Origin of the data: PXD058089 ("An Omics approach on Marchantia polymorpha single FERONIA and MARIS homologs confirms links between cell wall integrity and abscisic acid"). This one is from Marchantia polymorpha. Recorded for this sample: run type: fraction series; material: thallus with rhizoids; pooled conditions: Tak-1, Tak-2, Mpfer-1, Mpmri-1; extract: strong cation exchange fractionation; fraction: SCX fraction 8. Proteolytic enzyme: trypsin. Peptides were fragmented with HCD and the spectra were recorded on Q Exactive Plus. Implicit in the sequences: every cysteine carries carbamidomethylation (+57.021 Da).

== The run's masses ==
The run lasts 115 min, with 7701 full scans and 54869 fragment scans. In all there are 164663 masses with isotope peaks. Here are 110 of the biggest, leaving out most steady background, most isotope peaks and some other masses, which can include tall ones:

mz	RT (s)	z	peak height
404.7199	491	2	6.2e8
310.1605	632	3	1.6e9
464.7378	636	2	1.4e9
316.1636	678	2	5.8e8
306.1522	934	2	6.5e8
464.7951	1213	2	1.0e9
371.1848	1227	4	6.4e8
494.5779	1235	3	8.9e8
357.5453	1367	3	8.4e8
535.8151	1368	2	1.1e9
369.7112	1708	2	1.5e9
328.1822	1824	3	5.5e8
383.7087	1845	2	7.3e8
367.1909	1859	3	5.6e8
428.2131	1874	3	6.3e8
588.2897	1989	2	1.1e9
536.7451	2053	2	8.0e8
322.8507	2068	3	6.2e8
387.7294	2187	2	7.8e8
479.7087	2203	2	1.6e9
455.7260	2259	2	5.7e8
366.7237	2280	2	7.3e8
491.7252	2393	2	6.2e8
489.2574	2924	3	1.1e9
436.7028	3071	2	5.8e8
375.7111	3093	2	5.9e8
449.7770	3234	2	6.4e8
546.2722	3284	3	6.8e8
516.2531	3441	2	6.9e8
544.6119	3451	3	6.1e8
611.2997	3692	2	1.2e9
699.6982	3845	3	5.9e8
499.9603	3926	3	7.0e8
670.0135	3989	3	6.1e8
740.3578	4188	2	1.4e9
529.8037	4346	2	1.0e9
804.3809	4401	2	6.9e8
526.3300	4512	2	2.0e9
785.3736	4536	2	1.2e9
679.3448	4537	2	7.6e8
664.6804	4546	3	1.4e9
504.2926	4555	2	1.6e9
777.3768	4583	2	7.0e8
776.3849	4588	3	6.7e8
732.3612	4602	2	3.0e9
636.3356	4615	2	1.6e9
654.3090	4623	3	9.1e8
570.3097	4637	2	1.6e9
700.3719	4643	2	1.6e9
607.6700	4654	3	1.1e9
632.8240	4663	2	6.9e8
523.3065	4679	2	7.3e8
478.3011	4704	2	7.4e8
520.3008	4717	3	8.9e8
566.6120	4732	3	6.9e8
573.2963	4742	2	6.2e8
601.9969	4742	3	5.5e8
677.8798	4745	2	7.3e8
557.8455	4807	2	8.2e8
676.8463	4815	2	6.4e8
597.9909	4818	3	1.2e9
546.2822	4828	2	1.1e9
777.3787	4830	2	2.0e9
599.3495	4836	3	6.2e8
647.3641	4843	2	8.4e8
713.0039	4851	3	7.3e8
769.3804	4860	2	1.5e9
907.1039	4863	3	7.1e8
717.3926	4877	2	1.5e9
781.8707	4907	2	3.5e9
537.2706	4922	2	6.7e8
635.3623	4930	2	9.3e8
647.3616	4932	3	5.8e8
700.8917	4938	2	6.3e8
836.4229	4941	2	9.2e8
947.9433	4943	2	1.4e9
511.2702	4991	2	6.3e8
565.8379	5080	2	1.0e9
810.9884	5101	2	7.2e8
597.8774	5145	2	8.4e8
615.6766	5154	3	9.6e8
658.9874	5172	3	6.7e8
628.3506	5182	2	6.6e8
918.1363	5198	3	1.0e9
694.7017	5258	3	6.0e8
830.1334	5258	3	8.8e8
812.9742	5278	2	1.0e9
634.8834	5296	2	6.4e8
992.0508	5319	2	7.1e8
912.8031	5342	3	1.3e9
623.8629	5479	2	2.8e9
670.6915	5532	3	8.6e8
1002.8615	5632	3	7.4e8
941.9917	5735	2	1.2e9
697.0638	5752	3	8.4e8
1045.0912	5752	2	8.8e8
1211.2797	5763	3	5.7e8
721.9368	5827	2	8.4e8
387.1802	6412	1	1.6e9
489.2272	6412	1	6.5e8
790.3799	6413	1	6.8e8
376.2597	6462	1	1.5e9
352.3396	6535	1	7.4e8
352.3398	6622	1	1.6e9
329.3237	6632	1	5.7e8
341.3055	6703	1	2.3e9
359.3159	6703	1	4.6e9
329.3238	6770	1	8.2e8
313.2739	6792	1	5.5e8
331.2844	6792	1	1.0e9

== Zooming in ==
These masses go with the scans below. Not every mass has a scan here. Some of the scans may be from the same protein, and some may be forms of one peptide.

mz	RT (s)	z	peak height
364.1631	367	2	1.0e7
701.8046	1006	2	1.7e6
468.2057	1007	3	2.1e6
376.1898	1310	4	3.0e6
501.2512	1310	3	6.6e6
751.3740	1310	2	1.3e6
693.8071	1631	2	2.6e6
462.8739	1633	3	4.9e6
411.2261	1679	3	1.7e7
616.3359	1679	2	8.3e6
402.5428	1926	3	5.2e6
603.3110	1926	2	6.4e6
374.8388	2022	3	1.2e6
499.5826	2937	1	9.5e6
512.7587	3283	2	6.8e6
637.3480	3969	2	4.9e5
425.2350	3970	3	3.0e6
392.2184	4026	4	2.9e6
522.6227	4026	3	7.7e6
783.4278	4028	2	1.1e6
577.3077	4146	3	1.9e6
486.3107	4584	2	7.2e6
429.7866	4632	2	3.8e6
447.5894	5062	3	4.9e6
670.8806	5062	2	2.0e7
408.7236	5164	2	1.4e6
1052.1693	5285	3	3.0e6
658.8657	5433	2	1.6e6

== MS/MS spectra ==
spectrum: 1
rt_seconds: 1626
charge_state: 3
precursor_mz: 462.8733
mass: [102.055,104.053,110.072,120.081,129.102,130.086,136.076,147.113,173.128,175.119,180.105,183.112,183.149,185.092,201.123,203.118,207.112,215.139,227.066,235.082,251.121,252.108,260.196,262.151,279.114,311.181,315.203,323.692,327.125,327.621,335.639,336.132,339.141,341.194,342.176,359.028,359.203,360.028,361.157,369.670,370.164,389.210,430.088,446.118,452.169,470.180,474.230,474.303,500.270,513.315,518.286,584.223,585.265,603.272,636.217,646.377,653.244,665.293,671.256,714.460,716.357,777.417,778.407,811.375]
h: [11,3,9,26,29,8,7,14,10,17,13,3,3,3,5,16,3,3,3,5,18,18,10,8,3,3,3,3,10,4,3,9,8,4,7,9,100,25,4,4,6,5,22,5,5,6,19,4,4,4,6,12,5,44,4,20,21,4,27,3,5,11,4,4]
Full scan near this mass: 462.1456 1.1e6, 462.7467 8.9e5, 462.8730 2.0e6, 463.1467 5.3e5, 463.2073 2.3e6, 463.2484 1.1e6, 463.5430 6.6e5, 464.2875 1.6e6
Fragment annotation:
* 175.12 = y1
* 262.15 = y2
* 359.20 = y3
* 180.11 = y3^2
* 474.23 = y4
* 603.27 = y5
* 716.36 = y6
* 252.11 = b2
* 339.14 = b3
* 470.18 = b4
* 584.22 = b5
* 671.26 = b6
* 336.13 = b6^2
* 341.19 = y3-H2O
* 342.18 = y3-NH3
* 585.27 = y5-H2O
* 235.08 = b2-NH3
* 452.17 = b4-H2O
* 653.24 = b6-H2O
* 327.13 = b6-H2O^2
* 327.62 = b6-NH3^2
* 173.13 = internal SL-CO
* 183.11 = internal SL-H2O
* 185.09 = internal PS
* 201.12 = internal SL
* 102.06 = immonium E
* 104.05 = immonium M
* 110.07 = immonium H
Rank 1: NHSMNSLEDPSR (99%)

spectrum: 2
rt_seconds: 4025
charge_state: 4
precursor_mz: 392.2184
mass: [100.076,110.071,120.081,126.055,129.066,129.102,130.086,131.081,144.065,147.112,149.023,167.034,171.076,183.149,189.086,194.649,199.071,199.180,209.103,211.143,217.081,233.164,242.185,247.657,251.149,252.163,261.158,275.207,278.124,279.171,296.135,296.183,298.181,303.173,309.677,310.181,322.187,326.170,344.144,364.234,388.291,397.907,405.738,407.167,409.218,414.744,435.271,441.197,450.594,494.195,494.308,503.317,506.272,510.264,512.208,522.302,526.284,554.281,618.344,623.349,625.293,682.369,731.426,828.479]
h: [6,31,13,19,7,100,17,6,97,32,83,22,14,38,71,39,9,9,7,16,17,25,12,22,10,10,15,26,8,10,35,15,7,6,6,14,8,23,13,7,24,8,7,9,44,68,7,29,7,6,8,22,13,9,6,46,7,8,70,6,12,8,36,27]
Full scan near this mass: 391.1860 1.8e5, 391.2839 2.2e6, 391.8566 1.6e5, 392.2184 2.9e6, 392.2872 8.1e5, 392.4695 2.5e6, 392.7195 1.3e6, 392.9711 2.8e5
Fragment annotation:
* 147.11 = y1
* 275.21 = y2
* 388.29 = y3
* 194.65 = y3^2
* 503.32 = y4
* 252.16 = y4^2
* 618.34 = y5
* 309.68 = y5^2
* 731.43 = y6
* 828.48 = y7
* 414.74 = y7^2
* 397.91 = y10^3
* 450.59 = y12^3
* 217.08 = b2
* 512.21 = b5
* 625.29 = b6
* 129.10 = y1-H2O
* 130.09 = y1-NH3
* 405.74 = y7-H2O^2
* 199.07 = b2-H2O
* 494.20 = b5-H2O
* 189.09 = a2
* 183.15 = internal IP-CO
* 209.10 = internal AH
* 211.14 = internal IP
* 242.19 = internal LK
* 251.15 = internal HL
* 278.12 = internal SAH-H2O
* 296.14 = internal SAH
* 322.19 = internal AHL
* 326.17 = internal PLD
* 344.14 = internal LDD
* 364.23 = internal HLI
* 409.22 = internal SAHL
* 435.27 = internal AHLI
* 441.20 = internal PLDD
* 554.28 = internal PLDDL
* 110.07 = immonium H
Rank 1: DTSAHLIPLDDLKK (99%)

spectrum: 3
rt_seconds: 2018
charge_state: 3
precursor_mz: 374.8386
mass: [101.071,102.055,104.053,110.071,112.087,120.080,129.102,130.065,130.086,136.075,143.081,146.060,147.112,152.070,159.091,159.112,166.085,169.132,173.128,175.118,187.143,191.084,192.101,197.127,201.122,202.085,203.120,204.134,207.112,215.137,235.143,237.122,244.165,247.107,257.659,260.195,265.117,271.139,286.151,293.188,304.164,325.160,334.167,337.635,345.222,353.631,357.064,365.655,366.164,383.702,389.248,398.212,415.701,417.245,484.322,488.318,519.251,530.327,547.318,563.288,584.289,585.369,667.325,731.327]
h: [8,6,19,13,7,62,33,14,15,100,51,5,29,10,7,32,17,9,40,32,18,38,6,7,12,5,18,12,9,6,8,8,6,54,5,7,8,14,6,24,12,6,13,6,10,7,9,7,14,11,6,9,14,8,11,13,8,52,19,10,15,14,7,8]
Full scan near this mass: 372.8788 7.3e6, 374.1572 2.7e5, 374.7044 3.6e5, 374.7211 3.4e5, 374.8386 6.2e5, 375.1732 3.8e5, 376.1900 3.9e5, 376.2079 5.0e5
Fragment annotation:
* 147.11 = y1
* 398.21 = y3
* 584.29 = y4
* 731.33 = y5
* 366.16 = y5^2
* 415.70 = y6^2
* 129.10 = y1-H2O
* 130.09 = y1-NH3
* 667.33 = y5-CH4SO
* 334.17 = y5-CH4SO^2
* 383.70 = y6-CH4SO^2
* 102.06 = a1
* 265.12 = a2
* 104.05 = immonium M
* 110.07 = immonium H
* 136.08 = immonium Y
* 159.09 = immonium W
Rank 1: EYVM[Oxidation]WNHK (70%)

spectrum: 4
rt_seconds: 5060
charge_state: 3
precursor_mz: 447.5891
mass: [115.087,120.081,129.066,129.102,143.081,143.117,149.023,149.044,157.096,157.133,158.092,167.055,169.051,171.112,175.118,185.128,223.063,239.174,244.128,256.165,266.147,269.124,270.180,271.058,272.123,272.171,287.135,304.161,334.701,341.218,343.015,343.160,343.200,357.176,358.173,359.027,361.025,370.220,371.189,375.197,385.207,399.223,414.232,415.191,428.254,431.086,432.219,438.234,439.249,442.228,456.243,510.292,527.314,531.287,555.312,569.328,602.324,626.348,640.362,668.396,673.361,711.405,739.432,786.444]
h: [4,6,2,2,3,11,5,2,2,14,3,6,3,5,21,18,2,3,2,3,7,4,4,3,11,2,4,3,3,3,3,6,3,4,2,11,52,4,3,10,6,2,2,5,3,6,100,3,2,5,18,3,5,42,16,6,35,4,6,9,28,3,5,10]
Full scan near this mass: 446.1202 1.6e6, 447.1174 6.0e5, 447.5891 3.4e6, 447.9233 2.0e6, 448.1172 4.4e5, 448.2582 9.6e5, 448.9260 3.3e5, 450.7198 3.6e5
Fragment annotation:
* 175.12 = y1
* 304.16 = y2
* 375.20 = y3
* 432.22 = y4
* 531.29 = y5
* 266.15 = y5^2
* 602.32 = y6
* 673.36 = y7
* 786.44 = y8
* 185.13 = b2
* 399.22 = b4
* 456.24 = b5
* 555.31 = b6
* 668.40 = b7
* 739.43 = b8
* 158.09 = y1-NH3
* 287.14 = y2-NH3
* 358.17 = y3-NH3
* 415.19 = y4-NH3
* 438.23 = b5-H2O
* 157.13 = a2
* 527.31 = a6
* 115.09 = internal AA-CO
* 129.07 = internal GA
* 129.10 = internal GV-CO
* 143.08 = internal AA
* 143.12 = internal AV-CO
* 157.10 = internal GV
* 171.11 = internal AV
* 256.17 = internal LAA
* 270.18 = internal GVL
* 272.12 = internal VDG
* 341.22 = internal GVLA
* 343.16 = internal AVDG
* 357.18 = internal VGAE
* 371.19 = internal VDGV
* 385.21 = internal DGVL
Rank 1: LAVDGVLAAVGAER (99%)

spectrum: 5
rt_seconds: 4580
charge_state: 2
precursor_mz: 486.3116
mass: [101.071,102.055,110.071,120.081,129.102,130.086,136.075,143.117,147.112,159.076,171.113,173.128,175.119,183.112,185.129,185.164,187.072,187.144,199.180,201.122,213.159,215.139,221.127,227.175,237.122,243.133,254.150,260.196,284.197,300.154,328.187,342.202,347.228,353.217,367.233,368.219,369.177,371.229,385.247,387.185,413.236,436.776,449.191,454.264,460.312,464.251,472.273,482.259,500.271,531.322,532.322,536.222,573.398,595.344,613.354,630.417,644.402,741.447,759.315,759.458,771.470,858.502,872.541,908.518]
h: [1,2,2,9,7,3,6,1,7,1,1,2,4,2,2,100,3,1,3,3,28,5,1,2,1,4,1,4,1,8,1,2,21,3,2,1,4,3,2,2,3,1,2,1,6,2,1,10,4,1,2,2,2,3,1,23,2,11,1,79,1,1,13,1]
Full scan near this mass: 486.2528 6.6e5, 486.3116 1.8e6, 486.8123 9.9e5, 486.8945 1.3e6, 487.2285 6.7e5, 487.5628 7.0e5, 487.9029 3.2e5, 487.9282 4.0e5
Fragment annotation:
* 147.11 = y1
* 260.20 = y2
* 347.23 = y3
* 460.31 = y4
* 573.40 = y5
* 630.42 = y6
* 759.46 = y7
* 872.54 = y8
* 436.78 = y8^2
* 213.16 = b2
* 342.20 = b3
* 129.10 = y1-H2O
* 130.09 = y1-NH3
* 741.45 = y7-H2O
* 371.23 = y7-H2O^2
* 185.16 = a2
* 143.12 = internal GL-CO
* 159.08 = internal EG-CO
* 171.11 = internal GL
* 173.13 = internal IS-CO
* 183.11 = internal IS-H2O
* 187.07 = internal EG
* 199.18 = internal LI-CO
* 201.12 = internal IS
* 215.14 = internal IE-CO
* 227.18 = internal LI
* 243.13 = internal IE
* 284.20 = internal GLI
* 300.15 = internal IEG
* 413.24 = internal IEGL
* 102.06 = immonium E
Rank 1: VIEGLISLK (99%)

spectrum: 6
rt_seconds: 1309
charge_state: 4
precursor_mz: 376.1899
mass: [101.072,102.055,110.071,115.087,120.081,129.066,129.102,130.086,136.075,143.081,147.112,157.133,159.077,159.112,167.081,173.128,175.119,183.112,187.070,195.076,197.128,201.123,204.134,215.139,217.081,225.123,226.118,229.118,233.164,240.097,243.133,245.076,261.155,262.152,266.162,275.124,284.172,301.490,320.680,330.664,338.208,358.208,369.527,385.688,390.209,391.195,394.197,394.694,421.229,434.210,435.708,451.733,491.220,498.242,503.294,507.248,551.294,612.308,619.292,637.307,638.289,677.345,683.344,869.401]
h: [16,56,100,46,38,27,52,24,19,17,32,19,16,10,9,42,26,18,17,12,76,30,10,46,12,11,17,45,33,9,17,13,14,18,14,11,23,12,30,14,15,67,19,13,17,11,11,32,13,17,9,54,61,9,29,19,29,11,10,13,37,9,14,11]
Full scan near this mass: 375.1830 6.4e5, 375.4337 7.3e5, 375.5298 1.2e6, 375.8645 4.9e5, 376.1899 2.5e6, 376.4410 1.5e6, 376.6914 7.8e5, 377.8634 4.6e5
Fragment annotation:
* 147.11 = y1
* 284.17 = y2
* 421.23 = y3
* 677.35 = y5
* 451.73 = y7^2
* 301.49 = y7^3
* 243.13 = b2
* 129.10 = y1-H2O
* 130.09 = y1-NH3
* 266.16 = y2-H2O
* 330.66 = y5-NH3^2
* 394.69 = y6-NH3^2
* 507.25 = y8-H2O^2
* 225.12 = b2-H2O
* 338.21 = b3-H2O
* 102.06 = a1
* 215.14 = a2
* 619.29 = internal PQQQH
* 101.07 = immonium Q
* 110.07 = immonium H
Rank 1: EILDEPQQQHHK (99%)

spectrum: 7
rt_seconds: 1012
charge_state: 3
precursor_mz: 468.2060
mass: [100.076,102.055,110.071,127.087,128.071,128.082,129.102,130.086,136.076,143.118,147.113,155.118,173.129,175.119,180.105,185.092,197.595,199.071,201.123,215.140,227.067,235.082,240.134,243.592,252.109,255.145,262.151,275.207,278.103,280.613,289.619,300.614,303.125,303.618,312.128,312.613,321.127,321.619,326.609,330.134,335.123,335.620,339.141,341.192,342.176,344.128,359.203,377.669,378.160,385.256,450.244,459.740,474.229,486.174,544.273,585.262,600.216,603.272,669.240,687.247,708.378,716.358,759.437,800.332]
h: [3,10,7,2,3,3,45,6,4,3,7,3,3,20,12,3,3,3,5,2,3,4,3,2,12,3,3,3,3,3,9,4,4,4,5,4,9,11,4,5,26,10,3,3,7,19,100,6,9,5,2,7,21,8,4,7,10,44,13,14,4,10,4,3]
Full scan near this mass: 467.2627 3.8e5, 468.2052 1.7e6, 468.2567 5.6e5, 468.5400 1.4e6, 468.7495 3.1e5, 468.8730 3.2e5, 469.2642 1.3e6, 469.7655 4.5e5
Against scan 1, the neutral mass is about 16.00 Da heavier. The peaks in common include scan 1's b3, y1, y2, y3, y3^2, y4, y5 and y6. Moved by the same mass, divided by the ion's charge: that scan's b4 to 486.17, b5 to 600.22, b6 to 687.25, b6^2 to 344.13.
Fragment annotation:
* 175.12 = y1
* 262.15 = y2
* 359.20 = y3
* 180.11 = y3^2
* 474.23 = y4
* 603.27 = y5
* 716.36 = y6
* 252.11 = b2
* 339.14 = b3
* 486.17 = b4
* 243.59 = b4^2
* 600.22 = b5
* 300.61 = b5^2
* 687.25 = b6
* 344.13 = b6^2
* 800.33 = b7
* 341.19 = y3-H2O
* 342.18 = y3-NH3
* 585.26 = y5-H2O
* 235.08 = b2-NH3
* 321.13 = b3-H2O
* 669.24 = b6-H2O
* 335.12 = b6-H2O^2
* 335.62 = b6-NH3^2
* 173.13 = internal SL-CO
* 185.09 = internal PS
* 201.12 = internal SL
* 102.06 = immonium E
* 110.07 = immonium H
Rank 1: NHSM[Oxidation]NSLEDPSR (99%)

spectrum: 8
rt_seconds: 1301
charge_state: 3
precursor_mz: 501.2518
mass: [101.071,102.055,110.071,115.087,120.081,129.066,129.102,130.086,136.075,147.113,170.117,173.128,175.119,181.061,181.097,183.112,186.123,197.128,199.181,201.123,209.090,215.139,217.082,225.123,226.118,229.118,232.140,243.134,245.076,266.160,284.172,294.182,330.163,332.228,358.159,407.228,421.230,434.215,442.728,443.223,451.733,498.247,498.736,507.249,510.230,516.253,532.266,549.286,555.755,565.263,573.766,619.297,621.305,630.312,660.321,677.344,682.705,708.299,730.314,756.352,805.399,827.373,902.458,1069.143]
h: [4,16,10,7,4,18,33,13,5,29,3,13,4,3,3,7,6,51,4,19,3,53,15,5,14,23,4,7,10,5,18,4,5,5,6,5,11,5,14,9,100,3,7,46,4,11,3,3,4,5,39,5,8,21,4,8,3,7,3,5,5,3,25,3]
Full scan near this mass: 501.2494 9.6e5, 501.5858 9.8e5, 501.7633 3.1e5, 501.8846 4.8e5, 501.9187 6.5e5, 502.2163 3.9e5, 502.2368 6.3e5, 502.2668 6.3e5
The same neutral mass as scan 6, at another charge and at about the same time. Shared peaks include scan 6's b2, y1, y2, y3, y5 and y7^2.
Fragment annotation:
* 147.11 = y1
* 284.17 = y2
* 421.23 = y3
* 549.29 = y4
* 677.34 = y5
* 805.40 = y6
* 902.46 = y7
* 451.73 = y7^2
* 516.25 = y8^2
* 573.77 = y9^2
* 630.31 = y10^2
* 243.13 = b2
* 129.10 = y1-H2O
* 130.09 = y1-NH3
* 266.16 = y2-H2O
* 532.27 = y4-NH3
* 660.32 = y5-NH3
* 443.22 = y7-NH3^2
* 507.25 = y8-H2O^2
* 621.31 = y10-H2O^2
* 225.12 = b2-H2O
* 102.06 = a1
* 215.14 = a2
* 201.12 = internal LD-CO
* 217.08 = internal DE-CO
* 226.12 = internal PQ
* 229.12 = internal LD
* 245.08 = internal DE
* 358.16 = internal LDE
* 619.30 = internal PQQQH
* 756.35 = internal PQQQHH
* 101.07 = immonium Q
* 110.07 = immonium H
Rank 1: EILDEPQQQHHK (99%)

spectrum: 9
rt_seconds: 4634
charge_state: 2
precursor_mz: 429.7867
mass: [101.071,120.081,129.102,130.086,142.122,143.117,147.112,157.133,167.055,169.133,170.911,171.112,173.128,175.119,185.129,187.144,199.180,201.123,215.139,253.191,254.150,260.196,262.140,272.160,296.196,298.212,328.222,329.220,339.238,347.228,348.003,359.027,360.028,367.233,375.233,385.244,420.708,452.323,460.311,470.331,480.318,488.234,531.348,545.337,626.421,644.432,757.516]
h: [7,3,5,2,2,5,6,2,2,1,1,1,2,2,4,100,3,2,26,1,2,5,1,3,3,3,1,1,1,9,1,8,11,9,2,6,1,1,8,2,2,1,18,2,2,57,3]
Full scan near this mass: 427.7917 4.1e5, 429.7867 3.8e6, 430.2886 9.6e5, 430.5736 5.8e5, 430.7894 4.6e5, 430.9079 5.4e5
Fragment annotation:
* 147.11 = y1
* 260.20 = y2
* 347.23 = y3
* 460.31 = y4
* 531.35 = y5
* 644.43 = y6
* 757.52 = y7
* 215.14 = b2
* 328.22 = b3
* 129.10 = y1-H2O
* 130.09 = y1-NH3
* 329.22 = y3-H2O
* 626.42 = y6-H2O
* 187.14 = a2
* 157.13 = internal LA-CO
* 173.13 = internal LS-CO
* 185.13 = internal LA
* 201.12 = internal LS
* 254.15 = internal ALS-H2O
* 272.16 = internal ALS
* 298.21 = internal LLA
* 385.24 = internal LALS
Rank 1: TLLALSLK (99%)

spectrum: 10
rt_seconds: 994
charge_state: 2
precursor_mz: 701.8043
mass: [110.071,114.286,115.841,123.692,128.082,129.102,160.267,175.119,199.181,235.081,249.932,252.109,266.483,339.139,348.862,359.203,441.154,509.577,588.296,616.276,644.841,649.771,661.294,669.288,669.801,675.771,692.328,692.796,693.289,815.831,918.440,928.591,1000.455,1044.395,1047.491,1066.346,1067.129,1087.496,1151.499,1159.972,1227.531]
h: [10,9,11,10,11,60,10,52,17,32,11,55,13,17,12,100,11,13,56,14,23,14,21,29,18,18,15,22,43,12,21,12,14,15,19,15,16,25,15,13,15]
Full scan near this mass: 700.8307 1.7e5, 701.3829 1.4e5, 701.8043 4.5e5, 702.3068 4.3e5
Same neutral mass as scan 7, in a different charge state and at about the same time. Recurring here: that scan's b2, b3, y1 and y3.
Fragment annotation:
* 175.12 = y1
* 359.20 = y3
* 1151.50 = y10
* 252.11 = b2
* 339.14 = b3
* 1044.40 = b9
* 1087.50 = y10-CH4SO
* 235.08 = b2-NH3
* 669.80 = precursor-CH4SO^2
* 692.80 = precursor-H2O^2
* 693.29 = precursor-NH3^2
* 110.07 = immonium H
Rank 1: NHSM[Oxidation]NSLEDPSR (90%)

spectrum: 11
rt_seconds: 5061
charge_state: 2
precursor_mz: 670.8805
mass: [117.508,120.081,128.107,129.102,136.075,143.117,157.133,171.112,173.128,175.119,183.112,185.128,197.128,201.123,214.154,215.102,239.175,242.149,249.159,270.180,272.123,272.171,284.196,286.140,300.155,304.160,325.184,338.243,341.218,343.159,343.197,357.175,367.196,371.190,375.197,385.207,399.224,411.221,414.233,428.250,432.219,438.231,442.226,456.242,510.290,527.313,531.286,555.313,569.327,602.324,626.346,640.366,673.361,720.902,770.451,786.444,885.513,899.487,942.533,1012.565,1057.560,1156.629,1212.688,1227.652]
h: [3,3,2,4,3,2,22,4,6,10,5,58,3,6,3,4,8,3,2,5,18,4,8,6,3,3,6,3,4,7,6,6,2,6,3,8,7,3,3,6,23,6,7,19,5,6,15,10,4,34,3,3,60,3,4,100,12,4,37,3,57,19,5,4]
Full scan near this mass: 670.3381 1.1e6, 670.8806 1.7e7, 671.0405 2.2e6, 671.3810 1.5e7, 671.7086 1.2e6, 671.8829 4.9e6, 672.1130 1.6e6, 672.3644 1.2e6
Same neutral mass as scan 4, at another charge and at about the same time. The peaks in common include scan 4's y1, y2, y3, y4, y5, y6, y7 and y8.
Fragment annotation:
* 175.12 = y1
* 304.16 = y2
* 375.20 = y3
* 432.22 = y4
* 531.29 = y5
* 602.32 = y6
* 673.36 = y7
* 786.44 = y8
* 885.51 = y9
* 942.53 = y10
* 1057.56 = y11
* 1156.63 = y12
* 185.13 = b2
* 284.20 = b3
* 399.22 = b4
* 456.24 = b5
* 555.31 = b6
* 438.23 = b5-H2O
* 157.13 = a2
* 428.25 = a5
* 143.12 = internal AV-CO
* 171.11 = internal AV
* 215.10 = internal VD
* 242.15 = internal AAV
* 270.18 = internal GVL
* 272.12 = internal VDG
* 286.14 = internal AVD
* 341.22 = internal GVLA
* 343.16 = internal AVDG
* 357.18 = internal VGAE
* 371.19 = internal VDGV
* 385.21 = internal DGVL
Rank 1: LAVDGVLAAVGAER (99%)

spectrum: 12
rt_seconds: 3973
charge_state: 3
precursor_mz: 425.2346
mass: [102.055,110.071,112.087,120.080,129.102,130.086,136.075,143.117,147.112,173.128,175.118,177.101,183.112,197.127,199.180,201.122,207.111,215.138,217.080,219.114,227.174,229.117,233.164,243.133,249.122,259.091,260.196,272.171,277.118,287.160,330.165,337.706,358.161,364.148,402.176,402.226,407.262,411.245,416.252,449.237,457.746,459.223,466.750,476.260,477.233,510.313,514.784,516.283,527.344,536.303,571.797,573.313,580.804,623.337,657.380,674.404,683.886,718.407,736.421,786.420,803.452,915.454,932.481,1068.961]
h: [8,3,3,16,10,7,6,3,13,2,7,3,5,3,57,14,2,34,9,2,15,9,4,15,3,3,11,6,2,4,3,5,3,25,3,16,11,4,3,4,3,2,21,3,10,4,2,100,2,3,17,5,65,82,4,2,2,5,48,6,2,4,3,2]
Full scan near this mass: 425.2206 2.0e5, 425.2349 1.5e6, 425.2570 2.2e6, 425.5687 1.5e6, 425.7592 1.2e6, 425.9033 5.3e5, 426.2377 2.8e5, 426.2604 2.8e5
Fragment annotation:
* 175.12 = y1
* 272.17 = y2
* 527.34 = y4
* 674.40 = y5
* 337.71 = y5^2
* 803.45 = y6
* 402.23 = y6^2
* 932.48 = y7
* 466.75 = y7^2
* 516.28 = y8^2
* 580.80 = y9^2
* 243.13 = b2
* 411.25 = y3-NH3
* 510.31 = y4-NH3
* 657.38 = y5-NH3
* 786.42 = y6-NH3
* 915.45 = y7-NH3
* 457.75 = y7-H2O^2
* 571.80 = y9-H2O^2
* 215.14 = a2
* 201.12 = internal EV-CO
* 229.12 = internal EV
* 249.12 = internal EF-CO
* 259.09 = internal EE
* 277.12 = internal EF
* 358.16 = internal EVE
* 102.06 = immonium E
* 112.09 = immonium R-NH3
* 120.08 = immonium F
Rank 1: LEVEEFVRPR (99%)
Probably mixed in: ILSEFIK (2+, m/z 425.26): y1 147.11, b2 227.17, y2 260.20, y3 407.26, y4 536.30, y5 623.34, y6 736.42

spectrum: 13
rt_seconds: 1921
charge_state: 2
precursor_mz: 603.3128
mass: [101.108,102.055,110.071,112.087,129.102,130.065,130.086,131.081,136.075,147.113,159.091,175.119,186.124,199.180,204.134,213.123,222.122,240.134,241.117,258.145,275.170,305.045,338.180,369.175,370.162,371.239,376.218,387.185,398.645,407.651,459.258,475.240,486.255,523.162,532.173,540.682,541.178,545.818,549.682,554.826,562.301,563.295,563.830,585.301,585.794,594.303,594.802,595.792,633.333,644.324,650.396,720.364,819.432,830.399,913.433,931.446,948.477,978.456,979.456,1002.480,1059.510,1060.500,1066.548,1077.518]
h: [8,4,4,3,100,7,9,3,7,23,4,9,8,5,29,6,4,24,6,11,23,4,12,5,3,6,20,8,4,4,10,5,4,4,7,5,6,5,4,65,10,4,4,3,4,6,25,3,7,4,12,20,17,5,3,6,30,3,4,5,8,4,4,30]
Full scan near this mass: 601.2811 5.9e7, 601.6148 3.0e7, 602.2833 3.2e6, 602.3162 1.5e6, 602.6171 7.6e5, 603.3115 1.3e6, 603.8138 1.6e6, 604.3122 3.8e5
Fragment annotation:
* 147.11 = y1
* 204.13 = y2
* 275.17 = y3
* 376.22 = y4
* 562.30 = y5
* 633.33 = y6
* 720.36 = y7
* 819.43 = y8
* 948.48 = y9
* 1077.52 = y10
* 258.15 = b2
* 387.19 = b3
* 486.26 = b4
* 644.32 = b6
* 830.40 = b7
* 931.45 = b8
* 1002.48 = b9
* 1059.51 = b10
* 129.10 = y1-H2O
* 130.09 = y1-NH3
* 186.12 = y2-H2O
* 1060.50 = y10-NH3
* 240.13 = b2-H2O
* 241.12 = b2-NH3
* 369.18 = b3-H2O
* 370.16 = b3-NH3
* 913.43 = b8-H2O
* 101.11 = a1
* 594.30 = precursor-H2O^2
* 594.80 = precursor-NH3^2
* 102.06 = immonium E
* 159.09 = immonium W
Rank 1: KEEVSAWTAGK (99%)

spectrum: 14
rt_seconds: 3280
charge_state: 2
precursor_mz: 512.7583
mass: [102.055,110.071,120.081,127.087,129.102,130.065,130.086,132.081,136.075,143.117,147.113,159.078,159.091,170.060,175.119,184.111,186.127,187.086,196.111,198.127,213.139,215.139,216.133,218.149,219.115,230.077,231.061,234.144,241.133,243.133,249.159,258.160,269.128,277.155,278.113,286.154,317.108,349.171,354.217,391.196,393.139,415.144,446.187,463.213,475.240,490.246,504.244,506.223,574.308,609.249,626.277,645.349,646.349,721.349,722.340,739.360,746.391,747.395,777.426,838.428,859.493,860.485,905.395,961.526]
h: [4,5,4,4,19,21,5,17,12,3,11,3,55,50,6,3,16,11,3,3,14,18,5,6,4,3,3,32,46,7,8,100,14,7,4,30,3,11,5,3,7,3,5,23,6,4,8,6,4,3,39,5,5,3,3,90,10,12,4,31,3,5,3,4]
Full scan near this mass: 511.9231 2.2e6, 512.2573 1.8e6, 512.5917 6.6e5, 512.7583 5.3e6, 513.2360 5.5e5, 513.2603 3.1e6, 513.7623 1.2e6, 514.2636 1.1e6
Fragment annotation:
* 147.11 = y1
* 234.14 = y2
* 349.17 = y3
* 463.21 = y4
* 626.28 = y5
* 739.36 = y6
* 838.43 = y7
* 286.15 = b2
* 129.10 = y1-H2O
* 130.09 = y1-NH3
* 216.13 = y2-H2O
* 446.19 = y4-NH3
* 609.25 = y5-NH3
* 721.35 = y6-H2O
* 722.34 = y6-NH3
* 258.16 = a2
* 504.24 = precursor-NH3^2
* 230.08 = internal ND
* 249.16 = internal IY-CO
* 277.16 = internal IY
* 278.11 = internal YN
* 317.11 = internal NDS
* 391.20 = internal IYN
* 393.14 = internal YND
* 506.22 = internal IYND
* 136.08 = immonium Y
* 159.09 = immonium W
Rank 1: WVIYNDSK (99%)

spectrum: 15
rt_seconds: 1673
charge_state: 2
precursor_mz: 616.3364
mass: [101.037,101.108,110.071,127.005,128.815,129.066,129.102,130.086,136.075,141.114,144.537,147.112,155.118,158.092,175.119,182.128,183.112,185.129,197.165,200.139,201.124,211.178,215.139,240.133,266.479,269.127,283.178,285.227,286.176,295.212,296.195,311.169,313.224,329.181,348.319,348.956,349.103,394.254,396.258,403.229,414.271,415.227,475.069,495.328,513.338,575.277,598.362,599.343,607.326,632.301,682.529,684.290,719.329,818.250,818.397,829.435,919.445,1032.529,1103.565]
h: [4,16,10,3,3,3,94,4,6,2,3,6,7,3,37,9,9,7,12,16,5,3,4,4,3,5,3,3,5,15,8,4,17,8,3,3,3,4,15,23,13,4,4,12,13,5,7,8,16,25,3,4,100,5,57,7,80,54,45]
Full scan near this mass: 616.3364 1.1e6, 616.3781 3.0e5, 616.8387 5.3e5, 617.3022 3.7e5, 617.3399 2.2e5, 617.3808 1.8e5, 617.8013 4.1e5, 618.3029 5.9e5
Fragment annotation:
* 175.12 = y1
* 403.23 = y3
* 575.28 = y5
* 632.30 = y6
* 719.33 = y7
* 818.40 = y8
* 919.45 = y9
* 1032.53 = y10
* 1103.57 = y11
* 200.14 = b2
* 313.22 = b3
* 414.27 = b4
* 513.34 = b5
* 829.44 = b9
* 415.23 = b9^2
* 158.09 = y1-NH3
* 182.13 = b2-H2O
* 183.11 = b2-NH3
* 295.21 = b3-H2O
* 296.20 = b3-NH3
* 396.26 = b4-H2O
* 495.33 = b5-H2O
* 101.11 = a1
* 285.23 = a3
* 607.33 = precursor-H2O^2
* 185.13 = internal AL
* 201.12 = internal TV
* 215.14 = internal LT
* 286.18 = internal ALT
Rank 1: KALTVSGGDVER (99%)

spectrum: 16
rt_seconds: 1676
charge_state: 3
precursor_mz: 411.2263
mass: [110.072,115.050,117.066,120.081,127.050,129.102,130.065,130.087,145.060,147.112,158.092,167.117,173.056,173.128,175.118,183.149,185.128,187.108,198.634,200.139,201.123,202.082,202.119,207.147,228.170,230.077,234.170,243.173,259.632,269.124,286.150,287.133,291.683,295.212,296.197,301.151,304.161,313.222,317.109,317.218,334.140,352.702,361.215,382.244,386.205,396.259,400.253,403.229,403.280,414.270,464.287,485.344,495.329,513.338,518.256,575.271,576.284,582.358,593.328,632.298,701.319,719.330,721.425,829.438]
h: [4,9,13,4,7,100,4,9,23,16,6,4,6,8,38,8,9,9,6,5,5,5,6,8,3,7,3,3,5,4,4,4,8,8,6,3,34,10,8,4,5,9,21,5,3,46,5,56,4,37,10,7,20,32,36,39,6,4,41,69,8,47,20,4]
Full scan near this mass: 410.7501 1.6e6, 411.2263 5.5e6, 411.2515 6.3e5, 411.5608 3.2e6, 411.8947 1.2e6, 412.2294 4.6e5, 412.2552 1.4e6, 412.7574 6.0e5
The same neutral mass as scan 15, at another charge and at about the same time. Shared peaks include that scan's b4, b5, b9, y1, y3, y5, y6 and y7.
Fragment annotation:
* 175.12 = y1
* 304.16 = y2
* 403.23 = y3
* 202.12 = y3^2
* 518.26 = y4
* 259.63 = y4^2
* 575.27 = y5
* 632.30 = y6
* 719.33 = y7
* 200.14 = b2
* 313.22 = b3
* 414.27 = b4
* 513.34 = b5
* 829.44 = b9
* 158.09 = y1-NH3
* 286.15 = y2-H2O
* 287.13 = y2-NH3
* 386.21 = y3-NH3
* 701.32 = y7-H2O
* 295.21 = b3-H2O
* 296.20 = b3-NH3
* 396.26 = b4-H2O
* 198.63 = b4-H2O^2
* 495.33 = b5-H2O
* 582.36 = b6-H2O
* 291.68 = b6-H2O^2
* 485.34 = a5
* 115.05 = internal GG
* 117.07 = internal SG-CO
* 127.05 = internal SG-H2O
* 145.06 = internal SG
* 173.06 = internal GD
* 173.13 = internal TV-CO
* 185.13 = internal AL
* 187.11 = internal VS
* 201.12 = internal TV
* 202.08 = internal SGG
* 230.08 = internal GGD
* 301.15 = internal VSGG
* 317.11 = internal SGGD
Rank 1: KALTVSGGDVER (99%)

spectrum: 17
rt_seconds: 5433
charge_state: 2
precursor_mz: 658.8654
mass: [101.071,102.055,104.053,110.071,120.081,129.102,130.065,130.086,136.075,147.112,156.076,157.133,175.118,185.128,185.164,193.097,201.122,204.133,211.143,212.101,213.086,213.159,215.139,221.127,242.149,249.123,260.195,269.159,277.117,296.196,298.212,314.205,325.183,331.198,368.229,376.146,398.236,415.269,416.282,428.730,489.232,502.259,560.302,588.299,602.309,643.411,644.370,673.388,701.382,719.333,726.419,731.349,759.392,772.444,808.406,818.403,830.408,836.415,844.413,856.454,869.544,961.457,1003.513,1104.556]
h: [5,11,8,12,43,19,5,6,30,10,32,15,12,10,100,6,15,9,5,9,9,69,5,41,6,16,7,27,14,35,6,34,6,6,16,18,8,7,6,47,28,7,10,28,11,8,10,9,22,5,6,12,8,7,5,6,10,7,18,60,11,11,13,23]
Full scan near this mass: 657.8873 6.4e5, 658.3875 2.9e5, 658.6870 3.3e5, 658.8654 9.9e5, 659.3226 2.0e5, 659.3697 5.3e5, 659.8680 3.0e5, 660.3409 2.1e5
Fragment annotation:
* 156.08 = y1
* 269.16 = y2
* 368.23 = y3
* 644.37 = y5
* 759.39 = y6
* 856.45 = y7
* 428.73 = y7^2
* 1003.51 = y8
* 502.26 = y8^2
* 1104.56 = y9
* 602.31 = y10^2
* 213.16 = b2
* 314.21 = b3
* 836.42 = b7
* 296.20 = b3-H2O
* 818.40 = b7-H2O
* 185.16 = a2
* 201.12 = internal VT
* 213.09 = internal PD
* 221.13 = internal TF-CO
* 249.12 = internal TF
* 376.15 = internal PDY
* 489.23 = internal PDYL
* 588.30 = internal PDYLV
* 701.38 = internal PDYLVL
* 110.07 = immonium H
* 120.08 = immonium F
* 136.08 = immonium Y
Rank 1: LVTFPDYLVLH (99%)

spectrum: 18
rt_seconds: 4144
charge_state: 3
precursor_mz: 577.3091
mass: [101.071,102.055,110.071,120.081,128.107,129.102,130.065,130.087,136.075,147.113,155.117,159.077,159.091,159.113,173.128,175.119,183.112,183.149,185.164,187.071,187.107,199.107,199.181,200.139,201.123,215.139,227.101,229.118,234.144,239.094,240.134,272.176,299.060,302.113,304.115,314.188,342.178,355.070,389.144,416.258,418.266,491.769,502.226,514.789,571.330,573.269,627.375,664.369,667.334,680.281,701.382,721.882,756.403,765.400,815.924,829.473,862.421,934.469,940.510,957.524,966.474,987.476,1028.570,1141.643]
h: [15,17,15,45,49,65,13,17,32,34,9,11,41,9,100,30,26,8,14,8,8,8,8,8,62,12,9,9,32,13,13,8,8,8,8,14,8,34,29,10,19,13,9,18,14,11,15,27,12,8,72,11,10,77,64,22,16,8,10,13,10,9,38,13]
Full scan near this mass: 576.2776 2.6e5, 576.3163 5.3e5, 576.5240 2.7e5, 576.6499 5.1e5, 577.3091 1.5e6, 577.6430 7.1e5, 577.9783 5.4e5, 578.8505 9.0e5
Fragment annotation:
* 147.11 = y1
* 234.14 = y2
* 418.27 = y4
* 701.38 = y7
* 829.47 = y8
* 1028.57 = y10
* 514.79 = y10^2
* 571.33 = y11^2
* 664.37 = y12^2
* 721.88 = y13^2
* 765.40 = y14^2
* 815.92 = y15^2
* 201.12 = b2
* 129.10 = y1-H2O
* 130.09 = y1-NH3
* 940.51 = y9-NH3
* 183.11 = b2-H2O
* 173.13 = a2
* 159.08 = internal AD-CO
* 187.07 = internal AD
* 302.11 = internal DW
* 304.12 = internal TSD
* 389.14 = internal SDW
* 502.23 = internal SDWL
* 101.07 = immonium Q
* 159.09 = immonium W
Rank 1: VTSDWLAQKPADALSK (99%)

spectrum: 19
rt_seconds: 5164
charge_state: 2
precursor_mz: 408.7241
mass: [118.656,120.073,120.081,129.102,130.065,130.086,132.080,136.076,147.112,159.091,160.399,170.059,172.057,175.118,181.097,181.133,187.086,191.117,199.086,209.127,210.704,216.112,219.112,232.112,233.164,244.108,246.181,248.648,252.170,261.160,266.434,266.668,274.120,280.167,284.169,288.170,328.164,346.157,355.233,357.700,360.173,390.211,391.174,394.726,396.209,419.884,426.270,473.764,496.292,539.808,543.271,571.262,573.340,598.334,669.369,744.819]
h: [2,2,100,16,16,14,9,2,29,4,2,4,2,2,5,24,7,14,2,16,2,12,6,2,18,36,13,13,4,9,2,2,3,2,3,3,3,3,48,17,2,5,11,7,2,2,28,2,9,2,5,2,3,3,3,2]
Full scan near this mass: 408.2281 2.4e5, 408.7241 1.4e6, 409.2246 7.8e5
Fragment annotation: none made
Rank 1: no peptide assigned

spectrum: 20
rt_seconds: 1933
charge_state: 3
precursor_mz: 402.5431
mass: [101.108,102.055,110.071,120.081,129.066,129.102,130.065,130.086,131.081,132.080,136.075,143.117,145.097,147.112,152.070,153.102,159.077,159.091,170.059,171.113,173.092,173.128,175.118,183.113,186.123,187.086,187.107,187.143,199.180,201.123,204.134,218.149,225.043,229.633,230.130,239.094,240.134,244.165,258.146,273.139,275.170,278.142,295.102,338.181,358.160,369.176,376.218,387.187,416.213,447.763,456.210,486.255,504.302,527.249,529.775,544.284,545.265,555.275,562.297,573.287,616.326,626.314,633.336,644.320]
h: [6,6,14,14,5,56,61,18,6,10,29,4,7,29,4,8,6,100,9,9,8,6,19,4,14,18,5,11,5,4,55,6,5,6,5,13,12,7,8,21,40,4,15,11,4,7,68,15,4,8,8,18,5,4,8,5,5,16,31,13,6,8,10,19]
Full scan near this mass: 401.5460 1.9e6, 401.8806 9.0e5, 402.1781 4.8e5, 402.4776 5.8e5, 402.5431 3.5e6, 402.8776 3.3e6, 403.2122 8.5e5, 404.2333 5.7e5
The same neutral mass as scan 13, in a different charge state and at about the same time. Recurring here: scan 13's b4, b6, y1, y2, y3, y4, y5 and y6.
Fragment annotation:
* 147.11 = y1
* 204.13 = y2
* 275.17 = y3
* 376.22 = y4
* 562.30 = y5
* 633.34 = y6
* 258.15 = b2
* 387.19 = b3
* 486.26 = b4
* 573.29 = b5
* 644.32 = b6
* 129.10 = y1-H2O
* 130.09 = y1-NH3
* 186.12 = y2-H2O
* 187.11 = y2-NH3
* 544.28 = y5-H2O
* 545.27 = y5-NH3
* 273.14 = y5-NH3^2
* 240.13 = b2-H2O
* 369.18 = b3-H2O
* 555.28 = b5-H2O
* 278.14 = b5-H2O^2
* 626.31 = b6-H2O
* 101.11 = a1
* 616.33 = a6
* 129.07 = internal AG
* 131.08 = internal SA-CO
* 145.10 = internal TA-CO
* 159.08 = internal SA
* 173.09 = internal TA
* 358.16 = internal EEV
* 102.06 = immonium E
* 159.09 = immonium W
Rank 1: KEEVSAWTAGK (99%)

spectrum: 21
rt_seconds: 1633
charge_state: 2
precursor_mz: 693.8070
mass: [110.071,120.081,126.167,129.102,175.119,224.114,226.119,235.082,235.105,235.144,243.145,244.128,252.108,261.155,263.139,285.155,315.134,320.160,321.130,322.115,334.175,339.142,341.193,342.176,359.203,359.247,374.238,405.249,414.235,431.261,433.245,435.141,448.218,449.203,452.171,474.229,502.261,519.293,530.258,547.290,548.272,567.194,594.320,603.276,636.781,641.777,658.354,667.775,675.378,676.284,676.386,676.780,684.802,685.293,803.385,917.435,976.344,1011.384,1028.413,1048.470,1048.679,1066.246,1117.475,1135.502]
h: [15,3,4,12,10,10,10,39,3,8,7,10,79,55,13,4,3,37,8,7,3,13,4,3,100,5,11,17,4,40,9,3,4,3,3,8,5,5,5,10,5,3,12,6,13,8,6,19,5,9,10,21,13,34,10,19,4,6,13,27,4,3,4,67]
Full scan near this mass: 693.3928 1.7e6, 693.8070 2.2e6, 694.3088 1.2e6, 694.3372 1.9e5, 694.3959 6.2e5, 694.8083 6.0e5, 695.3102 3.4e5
The same neutral mass as scan 1, in a different charge state and at about the same time. The peaks in common include that scan's b2, b3, y1, y3, y4 and y5.
Fragment annotation:
* 175.12 = y1
* 359.20 = y3
* 474.23 = y4
* 603.28 = y5
* 803.39 = y7
* 917.44 = y8
* 1048.47 = y9
* 1135.50 = y10
* 636.78 = y11^2
* 252.11 = b2
* 339.14 = b3
* 1028.41 = b9
* 341.19 = y3-H2O
* 342.18 = y3-NH3
* 235.08 = b2-NH3
* 321.13 = b3-H2O
* 322.12 = b3-NH3
* 452.17 = b4-H2O
* 567.19 = b5-NH3
* 1011.38 = b9-NH3
* 224.11 = a2
* 684.80 = precursor-H2O^2
* 685.29 = precursor-NH3^2
* 110.07 = immonium H
Rank 1: NHSMNSLEDPSR (99%)

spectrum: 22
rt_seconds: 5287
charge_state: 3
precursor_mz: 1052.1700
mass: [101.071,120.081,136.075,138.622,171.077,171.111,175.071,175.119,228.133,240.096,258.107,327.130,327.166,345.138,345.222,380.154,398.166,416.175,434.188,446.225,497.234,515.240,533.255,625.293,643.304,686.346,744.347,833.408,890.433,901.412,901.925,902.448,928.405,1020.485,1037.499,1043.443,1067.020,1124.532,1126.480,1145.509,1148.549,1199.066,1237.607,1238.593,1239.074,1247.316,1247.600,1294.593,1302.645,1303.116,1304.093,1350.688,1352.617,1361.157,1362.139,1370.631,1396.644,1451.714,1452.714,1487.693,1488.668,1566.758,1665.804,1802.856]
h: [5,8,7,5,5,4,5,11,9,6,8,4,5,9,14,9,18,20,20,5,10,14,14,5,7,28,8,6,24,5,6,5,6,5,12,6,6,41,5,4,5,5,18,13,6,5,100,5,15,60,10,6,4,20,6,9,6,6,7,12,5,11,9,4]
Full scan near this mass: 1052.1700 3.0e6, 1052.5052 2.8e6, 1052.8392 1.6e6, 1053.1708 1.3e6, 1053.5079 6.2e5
Fragment annotation:
* 175.12 = y1
* 345.22 = y3
* 686.35 = y6
* 833.41 = y7
* 890.43 = y8
* 1037.50 = y9
* 1124.53 = y10
* 1237.61 = y11
* 1350.69 = y12
* 1566.76 = y14
* 1067.02 = y19^2
* 1148.55 = y20^2
* 1199.07 = y21^2
* 1247.60 = y22^2
* 1361.16 = y24^2
* 175.07 = b2
* 434.19 = b5
* 533.26 = b6
* 1352.62 = b13
* 1020.49 = y9-NH3
* 1238.59 = y22-H2O^2
* 1239.07 = y22-NH3^2
* 1303.12 = y23-NH3^2
* 258.11 = b3-H2O
* 345.14 = b4-H2O
* 416.18 = b5-H2O
* 515.24 = b6-H2O
* 643.30 = b7-H2O
* 1396.64 = b26-H2O^2
* 171.11 = internal AV
* 228.13 = internal VQ
* 327.17 = internal QPT
* 101.07 = immonium Q
* 120.08 = immonium F
* 136.08 = immonium Y
Rank 1: SSTSAVQPTYDQSHVDTLISFGFPEDVAR (99%)

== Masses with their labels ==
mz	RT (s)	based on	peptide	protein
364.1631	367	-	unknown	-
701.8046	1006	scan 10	NHSM[Oxidation]NSLEDPSR	Ubiquitin carboxyl-terminal hydrolase (A0A176VP45)
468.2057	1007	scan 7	NHSM[Oxidation]NSLEDPSR	Ubiquitin carboxyl-terminal hydrolase (A0A176VP45)
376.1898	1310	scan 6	EILDEPQQQHHK	Uncharacterized protein (A0A176VZX2)
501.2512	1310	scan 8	EILDEPQQQHHK	Uncharacterized protein (A0A176VZX2)
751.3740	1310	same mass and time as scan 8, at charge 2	EILDEPQQQHHK	Uncharacterized protein (A0A176VZX2)
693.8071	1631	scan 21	NHSMNSLEDPSR	Ubiquitin carboxyl-terminal hydrolase (A0A176VP45)
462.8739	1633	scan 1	NHSMNSLEDPSR	Ubiquitin carboxyl-terminal hydrolase (A0A176VP45)
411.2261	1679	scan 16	KALTVSGGDVER	Ubiquitin carboxyl-terminal hydrolase (A0A176VP45)
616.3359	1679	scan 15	KALTVSGGDVER	Ubiquitin carboxyl-terminal hydrolase (A0A176VP45)
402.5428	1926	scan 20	KEEVSAWTAGK	Ubiquitin carboxyl-terminal hydrolase (A0A176VP45)
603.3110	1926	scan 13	KEEVSAWTAGK	Ubiquitin carboxyl-terminal hydrolase (A0A176VP45)
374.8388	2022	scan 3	EYVM[Oxidation]WNHK (uncertain)	Ubiquitin carboxyl-terminal hydrolase (A0A176VP45), if the peptide is right
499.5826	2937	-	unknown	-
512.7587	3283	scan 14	WVIYNDSK	Ubiquitin carboxyl-terminal hydrolase (A0A176VP45)
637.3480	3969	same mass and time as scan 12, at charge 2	LEVEEFVRPR	Ubiquitin carboxyl-terminal hydrolase (A0A176VP45)
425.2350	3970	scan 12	LEVEEFVRPR	Ubiquitin carboxyl-terminal hydrolase (A0A176VP45)
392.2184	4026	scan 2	DTSAHLIPLDDLKK	Uncharacterized protein (A0A176VZX2)
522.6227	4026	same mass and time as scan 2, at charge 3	DTSAHLIPLDDLKK	Uncharacterized protein (A0A176VZX2)
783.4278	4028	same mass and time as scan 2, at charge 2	DTSAHLIPLDDLKK	Uncharacterized protein (A0A176VZX2)
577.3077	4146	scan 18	VTSDWLAQKPADALSK	Uncharacterized protein (A0A176VZX2)
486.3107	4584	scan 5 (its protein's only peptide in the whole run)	VIEGLISLK	UspA domain-containing protein (A0A176W8X8) (rests on one peptide)
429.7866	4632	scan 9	TLLALSLK	Uncharacterized protein (A0A176VZX2)
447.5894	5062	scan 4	LAVDGVLAAVGAER	Ubiquitin carboxyl-terminal hydrolase (A0A176VP45)
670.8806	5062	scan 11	LAVDGVLAAVGAER	Ubiquitin carboxyl-terminal hydrolase (A0A176VP45)
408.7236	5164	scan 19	unknown	-
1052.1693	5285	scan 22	SSTSAVQPTYDQSHVDTLISFGFPEDVAR	Ubiquitin carboxyl-terminal hydrolase (A0A176VP45)
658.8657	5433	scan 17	LVTFPDYLVLH	Ubiquitin carboxyl-terminal hydrolase (A0A176VP45)

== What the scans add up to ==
- Scans 1, 4, 7, 10, 11, 12, 13, 14, 15, 16, 17, 20, 21 and 22: 8 peptides of Ubiquitin carboxyl-terminal hydrolase (AXG93_2381s1230, A0A176VP45). These scans cover residues 136-160, 442-453, 513-522, 558-568, 679-719 and 787-794 of its 816 residues. Scan 3 may belong here too.
- Scans 2, 6, 8, 9 and 18: 4 peptides of Uncharacterized protein (AXG93_4324s1310, A0A176VZX2). These scans cover residues 219-234, 242-253 and 490-511 of its 591 residues.